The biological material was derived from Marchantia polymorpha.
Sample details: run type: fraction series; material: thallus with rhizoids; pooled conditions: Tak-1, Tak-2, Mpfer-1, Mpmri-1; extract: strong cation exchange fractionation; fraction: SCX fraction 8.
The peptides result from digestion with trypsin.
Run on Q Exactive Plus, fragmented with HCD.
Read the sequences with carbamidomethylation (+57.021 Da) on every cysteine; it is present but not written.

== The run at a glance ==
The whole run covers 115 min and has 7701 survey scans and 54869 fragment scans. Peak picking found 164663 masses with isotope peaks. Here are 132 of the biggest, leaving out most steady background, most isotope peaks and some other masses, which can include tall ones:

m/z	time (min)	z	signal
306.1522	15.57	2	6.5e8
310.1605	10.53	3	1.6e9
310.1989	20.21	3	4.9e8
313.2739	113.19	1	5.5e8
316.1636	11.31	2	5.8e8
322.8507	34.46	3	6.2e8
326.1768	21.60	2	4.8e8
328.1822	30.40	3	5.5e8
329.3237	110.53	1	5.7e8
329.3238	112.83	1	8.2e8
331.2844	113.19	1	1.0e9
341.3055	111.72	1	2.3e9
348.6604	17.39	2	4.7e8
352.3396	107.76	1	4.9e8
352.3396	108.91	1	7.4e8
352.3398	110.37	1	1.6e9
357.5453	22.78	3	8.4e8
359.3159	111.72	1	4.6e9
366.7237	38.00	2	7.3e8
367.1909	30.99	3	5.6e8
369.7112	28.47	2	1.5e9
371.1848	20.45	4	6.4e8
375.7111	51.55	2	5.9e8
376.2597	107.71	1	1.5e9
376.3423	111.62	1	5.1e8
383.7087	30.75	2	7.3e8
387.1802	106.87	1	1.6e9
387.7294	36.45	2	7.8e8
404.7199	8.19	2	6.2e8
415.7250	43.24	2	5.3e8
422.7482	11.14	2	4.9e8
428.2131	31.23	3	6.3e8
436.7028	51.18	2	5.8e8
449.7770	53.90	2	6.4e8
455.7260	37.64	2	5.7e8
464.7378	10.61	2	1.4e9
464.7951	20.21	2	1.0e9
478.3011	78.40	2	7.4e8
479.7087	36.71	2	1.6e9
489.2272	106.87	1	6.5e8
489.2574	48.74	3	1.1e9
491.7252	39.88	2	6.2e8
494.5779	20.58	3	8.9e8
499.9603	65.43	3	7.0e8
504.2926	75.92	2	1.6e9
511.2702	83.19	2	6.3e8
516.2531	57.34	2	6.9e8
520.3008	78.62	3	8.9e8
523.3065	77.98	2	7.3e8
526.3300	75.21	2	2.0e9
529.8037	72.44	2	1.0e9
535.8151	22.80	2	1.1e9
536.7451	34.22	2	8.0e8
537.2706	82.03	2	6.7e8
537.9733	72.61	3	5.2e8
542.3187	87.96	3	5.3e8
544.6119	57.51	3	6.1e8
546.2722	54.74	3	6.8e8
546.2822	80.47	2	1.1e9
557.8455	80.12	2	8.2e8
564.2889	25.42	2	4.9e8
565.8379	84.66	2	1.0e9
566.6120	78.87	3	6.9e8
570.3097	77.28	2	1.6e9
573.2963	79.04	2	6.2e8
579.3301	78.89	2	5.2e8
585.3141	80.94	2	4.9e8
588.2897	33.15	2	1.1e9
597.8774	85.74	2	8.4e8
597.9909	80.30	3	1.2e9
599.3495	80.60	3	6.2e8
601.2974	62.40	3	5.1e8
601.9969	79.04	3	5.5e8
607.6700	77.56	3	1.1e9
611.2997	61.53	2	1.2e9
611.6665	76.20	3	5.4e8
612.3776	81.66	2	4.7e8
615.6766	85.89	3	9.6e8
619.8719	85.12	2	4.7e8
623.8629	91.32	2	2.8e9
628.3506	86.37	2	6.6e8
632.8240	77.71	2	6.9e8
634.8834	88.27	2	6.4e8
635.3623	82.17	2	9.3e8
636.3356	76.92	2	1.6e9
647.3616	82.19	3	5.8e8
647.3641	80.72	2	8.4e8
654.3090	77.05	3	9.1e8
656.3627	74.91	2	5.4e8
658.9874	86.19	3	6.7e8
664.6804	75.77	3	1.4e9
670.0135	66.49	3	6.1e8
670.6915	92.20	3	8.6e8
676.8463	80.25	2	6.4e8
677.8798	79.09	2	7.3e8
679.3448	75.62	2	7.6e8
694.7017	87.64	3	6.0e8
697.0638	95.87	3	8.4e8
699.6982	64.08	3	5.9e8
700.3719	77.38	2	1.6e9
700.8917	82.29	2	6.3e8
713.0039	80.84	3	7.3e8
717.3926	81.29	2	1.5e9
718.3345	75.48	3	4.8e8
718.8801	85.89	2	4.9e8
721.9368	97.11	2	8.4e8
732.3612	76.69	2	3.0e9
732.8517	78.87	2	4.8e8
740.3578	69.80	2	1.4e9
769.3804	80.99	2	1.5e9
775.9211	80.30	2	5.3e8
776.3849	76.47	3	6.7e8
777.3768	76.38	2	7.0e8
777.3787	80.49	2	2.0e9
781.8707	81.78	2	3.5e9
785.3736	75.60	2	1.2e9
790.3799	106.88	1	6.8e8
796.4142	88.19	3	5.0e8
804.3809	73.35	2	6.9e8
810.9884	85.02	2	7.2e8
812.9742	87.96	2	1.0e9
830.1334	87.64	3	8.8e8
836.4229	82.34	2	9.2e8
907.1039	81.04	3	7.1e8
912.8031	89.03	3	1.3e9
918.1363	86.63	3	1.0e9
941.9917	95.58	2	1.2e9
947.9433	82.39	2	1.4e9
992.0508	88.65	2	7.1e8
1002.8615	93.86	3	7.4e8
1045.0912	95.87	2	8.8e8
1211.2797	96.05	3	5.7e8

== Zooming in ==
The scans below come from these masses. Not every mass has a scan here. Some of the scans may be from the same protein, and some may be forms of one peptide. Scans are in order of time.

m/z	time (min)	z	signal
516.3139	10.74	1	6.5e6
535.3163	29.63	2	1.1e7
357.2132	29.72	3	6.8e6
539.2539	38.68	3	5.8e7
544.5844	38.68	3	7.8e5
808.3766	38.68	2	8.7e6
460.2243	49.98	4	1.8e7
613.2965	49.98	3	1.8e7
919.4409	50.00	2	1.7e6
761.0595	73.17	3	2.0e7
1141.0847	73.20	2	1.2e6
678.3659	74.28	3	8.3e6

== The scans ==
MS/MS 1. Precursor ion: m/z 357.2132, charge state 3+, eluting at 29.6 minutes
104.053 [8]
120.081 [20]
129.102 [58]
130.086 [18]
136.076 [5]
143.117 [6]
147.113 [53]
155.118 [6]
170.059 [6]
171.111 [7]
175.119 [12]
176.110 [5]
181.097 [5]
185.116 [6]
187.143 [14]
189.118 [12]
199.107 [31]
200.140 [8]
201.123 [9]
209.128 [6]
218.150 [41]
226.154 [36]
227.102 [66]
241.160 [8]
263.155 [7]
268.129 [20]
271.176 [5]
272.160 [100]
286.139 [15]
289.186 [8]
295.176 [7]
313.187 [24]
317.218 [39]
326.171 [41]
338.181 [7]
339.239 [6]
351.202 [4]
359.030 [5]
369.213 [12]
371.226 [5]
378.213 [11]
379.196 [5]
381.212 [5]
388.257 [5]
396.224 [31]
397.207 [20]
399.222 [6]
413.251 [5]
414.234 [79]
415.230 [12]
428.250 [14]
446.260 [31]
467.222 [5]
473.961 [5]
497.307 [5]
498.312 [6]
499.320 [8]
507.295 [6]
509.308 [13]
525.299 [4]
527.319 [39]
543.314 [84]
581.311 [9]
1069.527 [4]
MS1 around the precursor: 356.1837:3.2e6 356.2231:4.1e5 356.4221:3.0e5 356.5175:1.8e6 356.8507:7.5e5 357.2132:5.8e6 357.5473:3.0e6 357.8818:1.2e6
Assignments: {"y(1)": 147.11, "y(2)": 218.15, "y(3)": 317.22, "y(4)": 446.26, "y(5)": 543.31, "y(5)++": 272.16, "b(2)": 226.15, "b(4)": 414.23, "b(5)": 527.32, "y(1)-H2O": 129.10, "y(1)-NH3": 130.09, "y(2)-H2O": 200.14, "y(2)-NH3": 201.12, "y(4)-H2O": 428.25, "y(5)-H2O": 525.30, "y(5)-H2O++": 263.16, "b(2)-NH3": 209.13, "b(4)-H2O": 396.22, "b(4)-NH3": 397.21, "b(4)-NH3++": 199.11, "b(5)-H2O": 509.31, "a(5)": 499.32, "internal VA-CO": 143.12, "internal VA": 171.11, "internal PE": 227.10, "internal PTS-H2O": 268.13, "internal PTS": 286.14, "internal PEV": 326.17, "internal PTSI": 399.22}
Leading candidate: KPTSIPEVAK [0.98]

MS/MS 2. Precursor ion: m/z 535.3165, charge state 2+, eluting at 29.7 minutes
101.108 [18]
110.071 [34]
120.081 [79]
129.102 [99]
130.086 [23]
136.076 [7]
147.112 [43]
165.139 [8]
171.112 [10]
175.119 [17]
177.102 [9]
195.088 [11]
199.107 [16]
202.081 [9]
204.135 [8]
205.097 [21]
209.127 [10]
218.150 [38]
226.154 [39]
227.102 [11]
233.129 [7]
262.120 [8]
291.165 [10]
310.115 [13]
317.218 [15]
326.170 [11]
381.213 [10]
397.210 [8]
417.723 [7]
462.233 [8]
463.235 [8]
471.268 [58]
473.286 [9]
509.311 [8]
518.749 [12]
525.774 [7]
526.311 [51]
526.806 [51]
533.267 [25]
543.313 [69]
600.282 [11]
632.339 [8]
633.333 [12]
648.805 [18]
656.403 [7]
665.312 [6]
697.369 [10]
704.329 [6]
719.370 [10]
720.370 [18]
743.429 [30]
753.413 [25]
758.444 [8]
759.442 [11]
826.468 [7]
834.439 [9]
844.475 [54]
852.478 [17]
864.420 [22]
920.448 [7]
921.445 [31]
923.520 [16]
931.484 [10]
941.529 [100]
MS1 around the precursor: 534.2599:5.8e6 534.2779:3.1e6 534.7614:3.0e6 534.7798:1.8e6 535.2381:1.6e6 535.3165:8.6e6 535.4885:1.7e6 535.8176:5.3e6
Same neutral mass as scan 1, at another charge and at about the same time. The peaks in common include scan 1's b(2), y(1), y(2), y(3) and y(5).
Assignments: {"y(1)": 147.11, "y(2)": 218.15, "y(3)": 317.22, "y(5)": 543.31, "y(6)": 656.40, "y(7)": 743.43, "y(8)": 844.48, "y(9)": 941.53, "y(9)++": 471.27, "b(2)": 226.15, "b(7)": 753.41, "b(8)": 852.48, "b(9)": 923.52, "y(1)-H2O": 129.10, "y(1)-NH3": 130.09, "y(8)-H2O": 826.47, "b(2)-NH3": 209.13, "b(4)-NH3": 397.21, "b(5)-H2O": 509.31, "a(1)": 101.11, "precursor-H2O++": 526.31, "precursor-NH3++": 526.81, "internal VA": 171.11, "internal PT": 199.11, "internal PE": 227.10, "internal PEV": 326.17}
Leading candidate: KPTSIPEVAK [0.99]
Likely interfering peptide: FGGSSVASAER, 2+, precursor 534.26. Ions: y(1) 175.12, b(2) 205.10, b(3) 262.12, y(4) 462.23, y(5) 533.27, y(6) 632.34, y(7) 719.37, y(10) 920.45

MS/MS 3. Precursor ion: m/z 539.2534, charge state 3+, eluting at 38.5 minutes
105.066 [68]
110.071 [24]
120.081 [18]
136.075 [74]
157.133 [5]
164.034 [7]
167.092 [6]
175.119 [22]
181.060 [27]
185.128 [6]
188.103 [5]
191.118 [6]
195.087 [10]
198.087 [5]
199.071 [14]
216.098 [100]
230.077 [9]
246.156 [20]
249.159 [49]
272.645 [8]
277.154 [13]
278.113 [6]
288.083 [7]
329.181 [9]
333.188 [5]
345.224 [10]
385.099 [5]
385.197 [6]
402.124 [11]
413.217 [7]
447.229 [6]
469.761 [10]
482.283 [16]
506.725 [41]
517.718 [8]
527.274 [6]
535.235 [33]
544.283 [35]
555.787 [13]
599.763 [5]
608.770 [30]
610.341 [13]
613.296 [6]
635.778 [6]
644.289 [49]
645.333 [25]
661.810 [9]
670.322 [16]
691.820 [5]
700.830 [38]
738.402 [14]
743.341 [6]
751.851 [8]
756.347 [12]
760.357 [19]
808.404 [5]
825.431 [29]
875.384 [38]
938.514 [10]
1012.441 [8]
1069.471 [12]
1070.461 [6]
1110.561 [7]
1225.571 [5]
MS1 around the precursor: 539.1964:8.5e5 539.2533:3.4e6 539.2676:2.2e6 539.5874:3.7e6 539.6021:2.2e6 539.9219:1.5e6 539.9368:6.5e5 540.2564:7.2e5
Assignments: {"y(1)": 175.12, "y(2)": 246.16, "y(3)": 333.19, "y(4)": 447.23, "y(5)": 544.28, "y(5)++": 272.65, "y(6)": 645.33, "y(7)": 760.36, "y(8)": 875.38, "y(9)": 1012.44, "y(9)++": 506.73, "y(10)": 1069.47, "y(10)++": 535.24, "y(11)++": 608.77, "y(12)++": 644.29, "y(13)++": 700.83, "b(2)": 216.10, "b(3)": 329.18, "y(11)-H2O++": 599.76, "y(12)-NH3++": 635.78, "y(13)-H2O++": 691.82, "y(14)-NH3++": 756.35, "b(2)-H2O": 198.09, "b(2)-NH3": 199.07, "a(2)": 188.10, "internal IA-CO": 157.13, "internal GH-CO": 167.09, "internal IA": 185.13, "internal GH": 195.09, "H immonium": 110.07, "F immonium": 120.08}
Leading candidate: SQIAFGHDDTPNSAR [0.99]

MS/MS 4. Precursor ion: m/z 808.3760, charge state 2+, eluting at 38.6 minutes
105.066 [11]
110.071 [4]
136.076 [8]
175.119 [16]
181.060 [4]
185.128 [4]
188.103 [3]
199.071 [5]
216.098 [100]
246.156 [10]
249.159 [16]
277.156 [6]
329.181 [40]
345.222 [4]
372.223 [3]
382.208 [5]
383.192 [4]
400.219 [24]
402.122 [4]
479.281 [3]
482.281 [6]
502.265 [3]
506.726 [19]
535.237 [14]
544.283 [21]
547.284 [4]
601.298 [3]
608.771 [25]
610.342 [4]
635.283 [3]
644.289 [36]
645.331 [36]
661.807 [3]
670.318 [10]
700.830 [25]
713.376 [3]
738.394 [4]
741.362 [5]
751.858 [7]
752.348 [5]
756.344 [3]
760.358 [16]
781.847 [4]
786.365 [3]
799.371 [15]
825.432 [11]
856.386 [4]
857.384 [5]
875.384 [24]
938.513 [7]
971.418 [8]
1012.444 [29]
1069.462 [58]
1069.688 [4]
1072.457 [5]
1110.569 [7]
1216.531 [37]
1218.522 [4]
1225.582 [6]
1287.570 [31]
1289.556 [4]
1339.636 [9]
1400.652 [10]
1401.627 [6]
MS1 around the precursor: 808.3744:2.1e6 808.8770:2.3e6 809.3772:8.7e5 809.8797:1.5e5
The same neutral mass as scan 3, in a different charge state and at about the same time. The peaks in common include that scan's y(8), y(9), y(9)++, y(10), y(10)++, y(11)++, y(12)++ and y(13)++.
Assignments: {"y(1)": 175.12, "y(2)": 246.16, "y(5)": 544.28, "y(6)": 645.33, "y(7)": 760.36, "y(8)": 875.38, "y(9)": 1012.44, "y(9)++": 506.73, "y(10)": 1069.46, "y(10)++": 535.24, "y(11)": 1216.53, "y(11)++": 608.77, "y(12)": 1287.57, "y(12)++": 644.29, "y(13)": 1400.65, "y(13)++": 700.83, "b(2)": 216.10, "b(3)": 329.18, "b(4)": 400.22, "b(5)": 547.28, "b(7)": 741.36, "b(8)": 856.39, "b(9)": 971.42, "y(12)-H2O++": 635.28, "y(14)-NH3++": 756.34, "b(2)-NH3": 199.07, "b(4)-H2O": 382.21, "b(4)-NH3": 383.19, "a(2)": 188.10, "a(4)": 372.22, "a(7)": 713.38, "precursor-H2O++": 799.37, "internal IA": 185.13, "H immonium": 110.07}
Leading candidate: SQIAFGHDDTPNSAR [0.99]
Likely interfering peptide: IYNDGDLSQQHVAR, 2+, precursor 808.39. Ions: b(2) 277.16, y(3) 345.22, y(4) 482.28, y(5) 610.34, y(6) 738.39, y(7) 825.43, y(8) 938.51, y(10) 1110.57, y(12) 1339.64

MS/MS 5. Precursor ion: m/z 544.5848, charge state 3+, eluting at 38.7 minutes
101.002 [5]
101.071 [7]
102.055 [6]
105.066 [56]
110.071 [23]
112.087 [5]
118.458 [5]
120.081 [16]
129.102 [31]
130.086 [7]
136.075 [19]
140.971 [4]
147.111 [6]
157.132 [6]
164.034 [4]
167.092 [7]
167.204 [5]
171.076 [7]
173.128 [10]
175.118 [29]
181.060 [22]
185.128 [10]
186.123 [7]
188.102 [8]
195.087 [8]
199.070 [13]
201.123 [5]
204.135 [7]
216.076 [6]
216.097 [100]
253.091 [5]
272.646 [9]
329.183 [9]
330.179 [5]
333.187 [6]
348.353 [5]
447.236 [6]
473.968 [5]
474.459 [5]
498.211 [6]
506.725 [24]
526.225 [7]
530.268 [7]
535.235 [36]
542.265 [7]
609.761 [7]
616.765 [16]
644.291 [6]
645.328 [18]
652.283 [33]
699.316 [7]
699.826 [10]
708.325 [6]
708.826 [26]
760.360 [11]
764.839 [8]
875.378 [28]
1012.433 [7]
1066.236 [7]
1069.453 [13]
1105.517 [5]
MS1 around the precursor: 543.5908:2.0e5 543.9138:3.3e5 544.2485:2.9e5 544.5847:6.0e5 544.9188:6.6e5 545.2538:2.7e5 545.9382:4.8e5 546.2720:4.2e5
Assignments: no assignments
Leading candidate: unassigned

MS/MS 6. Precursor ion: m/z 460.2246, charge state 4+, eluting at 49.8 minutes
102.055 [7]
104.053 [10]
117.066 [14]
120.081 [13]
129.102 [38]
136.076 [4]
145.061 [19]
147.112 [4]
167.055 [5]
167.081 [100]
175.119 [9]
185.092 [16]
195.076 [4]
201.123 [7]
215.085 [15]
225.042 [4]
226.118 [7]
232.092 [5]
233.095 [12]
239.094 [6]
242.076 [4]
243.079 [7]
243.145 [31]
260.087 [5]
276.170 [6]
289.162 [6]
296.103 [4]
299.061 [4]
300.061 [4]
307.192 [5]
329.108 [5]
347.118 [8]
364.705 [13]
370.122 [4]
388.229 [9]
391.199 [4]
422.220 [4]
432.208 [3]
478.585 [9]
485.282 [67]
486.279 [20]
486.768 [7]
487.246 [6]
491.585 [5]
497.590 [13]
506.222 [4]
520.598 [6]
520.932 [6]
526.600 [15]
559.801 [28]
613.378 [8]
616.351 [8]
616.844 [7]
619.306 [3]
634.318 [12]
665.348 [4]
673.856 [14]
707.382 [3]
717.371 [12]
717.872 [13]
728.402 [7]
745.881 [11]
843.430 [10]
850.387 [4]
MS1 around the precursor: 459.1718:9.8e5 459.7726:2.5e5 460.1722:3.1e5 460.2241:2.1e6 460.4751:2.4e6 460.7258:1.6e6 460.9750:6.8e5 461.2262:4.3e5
Assignments: {"y(1)": 175.12, "y(2)": 289.16, "y(3)": 388.23, "y(4)": 485.28, "y(4)++": 243.15, "y(5)": 613.38, "y(5)++": 307.19, "y(6)": 728.40, "y(6)++": 364.71, "y(7)": 843.43, "y(7)++": 422.22, "y(9)++": 559.80, "y(11)++": 673.86, "y(12)++": 717.37, "y(12)+++": 478.59, "y(13)++": 745.88, "y(13)+++": 497.59, "y(14)+++": 526.60, "y(11)-NH3++": 665.35, "b(2)-H2O": 243.08, "a(1)": 102.06, "a(2)": 233.10, "internal SG-CO": 117.07, "internal SG": 145.06, "internal SGS": 232.09, "internal GSD-H2O": 242.08, "internal GSD": 260.09, "internal FK": 276.17, "internal SGSD": 347.12, "internal FKD": 391.20, "internal FKDD": 506.22, "M immonium": 104.05, "F immonium": 120.08, "y(12)++ iso1": 717.87}
Leading candidate: EMSGSDIFKDDKPVNR [0.99]

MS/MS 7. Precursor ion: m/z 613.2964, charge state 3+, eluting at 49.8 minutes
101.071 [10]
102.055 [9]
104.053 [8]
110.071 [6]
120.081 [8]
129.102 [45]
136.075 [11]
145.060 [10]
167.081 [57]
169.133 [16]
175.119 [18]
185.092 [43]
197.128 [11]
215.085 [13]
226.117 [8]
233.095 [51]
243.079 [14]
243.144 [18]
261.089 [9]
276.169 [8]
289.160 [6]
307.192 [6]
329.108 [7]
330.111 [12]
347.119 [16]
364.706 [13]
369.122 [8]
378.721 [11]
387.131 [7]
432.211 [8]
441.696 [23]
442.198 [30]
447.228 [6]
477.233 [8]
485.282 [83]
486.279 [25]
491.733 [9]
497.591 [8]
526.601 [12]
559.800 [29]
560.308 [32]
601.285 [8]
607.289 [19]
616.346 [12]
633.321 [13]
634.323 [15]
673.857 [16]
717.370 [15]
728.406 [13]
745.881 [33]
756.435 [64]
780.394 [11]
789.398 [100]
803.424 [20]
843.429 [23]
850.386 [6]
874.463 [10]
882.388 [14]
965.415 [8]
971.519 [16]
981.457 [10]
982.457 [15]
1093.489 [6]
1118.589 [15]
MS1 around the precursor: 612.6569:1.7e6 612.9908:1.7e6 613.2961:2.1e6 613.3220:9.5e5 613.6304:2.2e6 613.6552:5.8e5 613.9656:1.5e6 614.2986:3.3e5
Same neutral mass as scan 6, in a different charge state and at about the same time. Shared peaks include that scan's y(6)++, y(7), y(9)++, y(11)++, y(12)++, y(13)++, y(13)+++ and y(14)+++.
Assignments: {"y(1)": 175.12, "y(2)": 289.16, "y(4)": 485.28, "y(4)++": 243.14, "y(5)++": 307.19, "y(6)": 728.41, "y(6)++": 364.71, "y(7)": 843.43, "y(8)": 971.52, "y(9)": 1118.59, "y(9)++": 559.80, "y(10)++": 616.35, "y(11)++": 673.86, "y(12)++": 717.37, "y(13)++": 745.88, "y(13)+++": 497.59, "y(14)++": 789.40, "y(14)+++": 526.60, "b(2)": 261.09, "y(14)-H2O++": 780.39, "b(2)-H2O": 243.08, "b(3)-H2O": 330.11, "b(4)-H2O": 387.13, "a(1)": 102.06, "a(2)": 233.10, "precursor-H2O+++": 607.29, "internal SG": 145.06, "internal PV-CO": 169.13, "internal PV": 197.13, "internal FK": 276.17, "internal SGSD": 347.12, "M immonium": 104.05, "F immonium": 120.08}
Leading candidate: EMSGSDIFKDDKPVNR [0.99]
Likely interfering peptide: VM(+15.99)QGHAGANVVPVIASNR, 3+, precursor 612.66. Ions: y(4) 447.23, y(7) 756.44, b(9) 882.39, b(10) 981.46

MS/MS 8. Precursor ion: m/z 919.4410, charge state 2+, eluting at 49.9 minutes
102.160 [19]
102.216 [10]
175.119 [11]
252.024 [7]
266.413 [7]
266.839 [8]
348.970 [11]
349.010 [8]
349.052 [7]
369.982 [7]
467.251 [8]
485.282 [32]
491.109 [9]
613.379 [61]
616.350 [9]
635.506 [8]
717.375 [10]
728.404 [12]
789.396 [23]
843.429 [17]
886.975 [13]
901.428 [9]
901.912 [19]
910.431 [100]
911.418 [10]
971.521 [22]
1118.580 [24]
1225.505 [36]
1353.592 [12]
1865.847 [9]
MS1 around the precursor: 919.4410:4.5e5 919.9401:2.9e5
Same neutral mass as scan 7, in a different charge state and at about the same time. The peaks in common include that scan's y(4), y(6), y(7), y(8), y(9), y(10)++, y(12)++ and y(14)++.
Assignments: {"y(1)": 175.12, "y(4)": 485.28, "y(5)": 613.38, "y(6)": 728.40, "y(7)": 843.43, "y(8)": 971.52, "y(9)": 1118.58, "y(10)++": 616.35, "y(12)++": 717.38, "y(14)++": 789.40, "b(11)": 1225.51, "b(12)": 1353.59, "precursor-H2O++": 910.43}
Leading candidate: EMSGSDIFKDDKPVNR [0.99]

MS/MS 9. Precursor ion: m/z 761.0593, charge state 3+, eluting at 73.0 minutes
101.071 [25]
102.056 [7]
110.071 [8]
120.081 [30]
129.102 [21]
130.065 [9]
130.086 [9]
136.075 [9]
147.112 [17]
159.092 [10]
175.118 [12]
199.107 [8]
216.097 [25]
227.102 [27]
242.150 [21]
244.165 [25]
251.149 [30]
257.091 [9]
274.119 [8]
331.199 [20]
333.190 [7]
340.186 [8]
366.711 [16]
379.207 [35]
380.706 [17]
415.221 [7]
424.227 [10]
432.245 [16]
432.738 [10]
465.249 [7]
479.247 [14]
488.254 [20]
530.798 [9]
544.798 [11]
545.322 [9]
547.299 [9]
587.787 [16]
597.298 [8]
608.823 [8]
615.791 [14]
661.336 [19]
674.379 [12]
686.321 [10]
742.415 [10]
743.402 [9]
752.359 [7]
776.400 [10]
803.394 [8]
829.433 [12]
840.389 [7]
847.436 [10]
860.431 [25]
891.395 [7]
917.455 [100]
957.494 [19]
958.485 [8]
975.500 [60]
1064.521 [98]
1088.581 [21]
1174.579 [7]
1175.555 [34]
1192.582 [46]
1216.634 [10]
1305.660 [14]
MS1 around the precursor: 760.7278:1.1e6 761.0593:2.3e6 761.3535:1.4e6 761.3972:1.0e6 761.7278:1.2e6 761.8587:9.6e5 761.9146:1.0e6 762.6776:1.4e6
Assignments: {"y(1)": 147.11, "y(2)": 244.17, "y(3)": 331.20, "y(4)": 432.25, "y(5)": 545.32, "y(6)": 674.38, "y(8)": 860.43, "y(9)": 917.46, "y(10)": 1064.52, "y(11)": 1192.58, "y(12)": 1305.66, "b(2)": 251.15, "b(3)": 379.21, "b(5)": 547.30, "b(7)": 661.34, "b(8)++": 380.71, "b(9)": 847.44, "b(9)++": 424.23, "b(10)": 975.50, "b(10)++": 488.25, "b(11)": 1088.58, "b(11)++": 544.80, "b(12)": 1216.63, "b(12)++": 608.82, "y(1)-H2O": 129.10, "y(1)-NH3": 130.09, "y(4)-NH3": 415.22, "y(11)-H2O": 1174.58, "y(11)-NH3": 1175.56, "y(11)-H2O++": 587.79, "y(14)-NH3++": 752.36, "b(9)-H2O": 829.43, "b(10)-H2O": 957.49, "b(10)-NH3": 958.49, "b(10)-H2O++": 479.25, "internal SQ": 216.10, "internal QI": 242.15, "Q immonium": 101.07, "E immonium": 102.06, "H immonium": 110.07, "F immonium": 120.08}
Leading candidate: LHQPAGGVSQIQFGGEELTSPK at M+1 [0.99]

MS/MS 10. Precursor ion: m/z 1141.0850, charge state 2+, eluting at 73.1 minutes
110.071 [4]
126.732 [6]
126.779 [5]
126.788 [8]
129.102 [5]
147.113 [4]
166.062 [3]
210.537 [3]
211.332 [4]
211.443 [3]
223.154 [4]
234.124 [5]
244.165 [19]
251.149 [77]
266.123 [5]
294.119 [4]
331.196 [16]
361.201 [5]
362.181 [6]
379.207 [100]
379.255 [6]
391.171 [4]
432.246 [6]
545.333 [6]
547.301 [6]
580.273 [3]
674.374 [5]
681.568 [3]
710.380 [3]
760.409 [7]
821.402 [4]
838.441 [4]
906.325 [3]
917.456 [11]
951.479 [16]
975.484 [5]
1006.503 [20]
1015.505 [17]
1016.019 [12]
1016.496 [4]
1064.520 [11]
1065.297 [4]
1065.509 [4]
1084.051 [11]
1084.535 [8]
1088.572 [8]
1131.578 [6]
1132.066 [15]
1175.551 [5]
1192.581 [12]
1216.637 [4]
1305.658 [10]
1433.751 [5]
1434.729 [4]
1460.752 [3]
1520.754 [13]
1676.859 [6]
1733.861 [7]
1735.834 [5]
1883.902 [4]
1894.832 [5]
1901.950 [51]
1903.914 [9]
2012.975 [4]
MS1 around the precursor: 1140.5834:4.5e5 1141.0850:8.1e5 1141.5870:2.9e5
Assignments: {"y(1)": 147.11, "y(2)": 244.17, "y(3)": 331.20, "y(4)": 432.25, "y(5)": 545.33, "y(6)": 674.37, "y(9)": 917.46, "y(10)": 1064.52, "y(11)": 1192.58, "y(12)": 1305.66, "y(14)": 1520.75, "y(16)": 1676.86, "y(17)": 1733.86, "y(19)": 1901.95, "y(19)++": 951.48, "y(20)++": 1015.51, "y(21)++": 1084.05, "b(2)": 251.15, "b(3)": 379.21, "b(5)": 547.30, "b(8)": 760.41, "b(10)": 975.48, "b(11)": 1088.57, "b(12)": 1216.64, "b(17)": 1735.83, "y(1)-H2O": 129.10, "y(11)-NH3": 1175.55, "y(20)-NH3": 2012.98, "y(20)-H2O++": 1006.50, "b(3)-H2O": 361.20, "b(3)-NH3": 362.18, "a(2)": 223.15, "precursor-H2O++": 1131.58, "precursor-NH3++": 1132.07, "internal HQ": 266.12, "H immonium": 110.07}
Leading candidate: LHQPAGGVSQIQFGGEELTSPK at M+1 [0.99]

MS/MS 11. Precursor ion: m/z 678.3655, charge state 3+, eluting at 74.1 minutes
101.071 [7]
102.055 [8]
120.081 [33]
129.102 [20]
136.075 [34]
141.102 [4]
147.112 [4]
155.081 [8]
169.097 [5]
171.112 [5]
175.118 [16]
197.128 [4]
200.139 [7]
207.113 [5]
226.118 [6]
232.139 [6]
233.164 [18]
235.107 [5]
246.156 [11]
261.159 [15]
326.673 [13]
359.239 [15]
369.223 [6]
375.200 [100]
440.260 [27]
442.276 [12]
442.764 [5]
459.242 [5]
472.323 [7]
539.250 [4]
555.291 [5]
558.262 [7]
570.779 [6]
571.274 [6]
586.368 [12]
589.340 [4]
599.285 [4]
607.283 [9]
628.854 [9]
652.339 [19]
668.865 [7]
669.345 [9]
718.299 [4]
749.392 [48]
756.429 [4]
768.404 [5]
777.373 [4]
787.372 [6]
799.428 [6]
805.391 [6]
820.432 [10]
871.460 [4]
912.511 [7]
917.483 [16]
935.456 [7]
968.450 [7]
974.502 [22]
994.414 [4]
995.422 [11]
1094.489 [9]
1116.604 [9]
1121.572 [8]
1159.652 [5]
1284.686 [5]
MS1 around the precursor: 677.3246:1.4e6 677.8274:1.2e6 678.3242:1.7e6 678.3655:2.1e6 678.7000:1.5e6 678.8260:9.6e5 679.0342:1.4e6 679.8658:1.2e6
Assignments: {"y(1)": 175.12, "y(3)": 369.22, "y(4)": 440.26, "y(5)": 555.29, "y(6)": 652.34, "y(6)++": 326.67, "y(7)": 749.39, "y(7)++": 375.20, "y(8)": 820.43, "y(9)": 917.48, "y(9)++": 459.24, "y(10)": 974.50, "y(11)": 1121.57, "b(2)": 200.14, "b(8)": 799.43, "b(9)": 912.51, "b(11)": 1116.60, "b(13)": 1284.69, "internal PA-CO": 141.10, "internal GP": 155.08, "internal PA": 169.10, "internal GPA": 226.12, "internal IF-CO": 233.16, "internal IF": 261.16, "E immonium": 102.06, "F immonium": 120.08}
Leading candidate: AKELVGSNIFGPAPPDAPPR [0.99]

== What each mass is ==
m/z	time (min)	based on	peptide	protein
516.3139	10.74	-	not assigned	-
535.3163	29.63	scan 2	KPTSIPEVAK	DUF4057 domain-containing protein (A0AAF6ALY6)
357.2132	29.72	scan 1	KPTSIPEVAK	DUF4057 domain-containing protein (A0AAF6ALY6)
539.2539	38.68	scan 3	SQIAFGHDDTPNSAR	DUF4057 domain-containing protein (A0AAF6ALY6)
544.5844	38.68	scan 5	not assigned	-
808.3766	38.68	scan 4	SQIAFGHDDTPNSAR	DUF4057 domain-containing protein (A0AAF6ALY6)
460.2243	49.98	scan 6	EMSGSDIFKDDKPVNR	DUF4057 domain-containing protein (A0AAF6ALY6)
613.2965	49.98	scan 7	EMSGSDIFKDDKPVNR	DUF4057 domain-containing protein (A0AAF6ALY6)
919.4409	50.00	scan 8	EMSGSDIFKDDKPVNR	DUF4057 domain-containing protein (A0AAF6ALY6)
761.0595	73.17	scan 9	LHQPAGGVSQIQFGGEELTSPK at M+1	DUF4057 domain-containing protein (A0AAF6ALY6)
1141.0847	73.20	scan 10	LHQPAGGVSQIQFGGEELTSPK at M+1	DUF4057 domain-containing protein (A0AAF6ALY6)
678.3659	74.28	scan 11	AKELVGSNIFGPAPPDAPPR	DUF4057 domain-containing protein (A0AAF6ALY6)

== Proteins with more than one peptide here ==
- Scans 1, 2, 3, 4, 6, 7, 8, 9, 10 and 11: 5 peptides of DUF4057 domain-containing protein (Mp_1g05870, A0AAF6ALY6). These scans cover residues 167-198, 222-241, 277-291 and 329-344 of its 363 residues.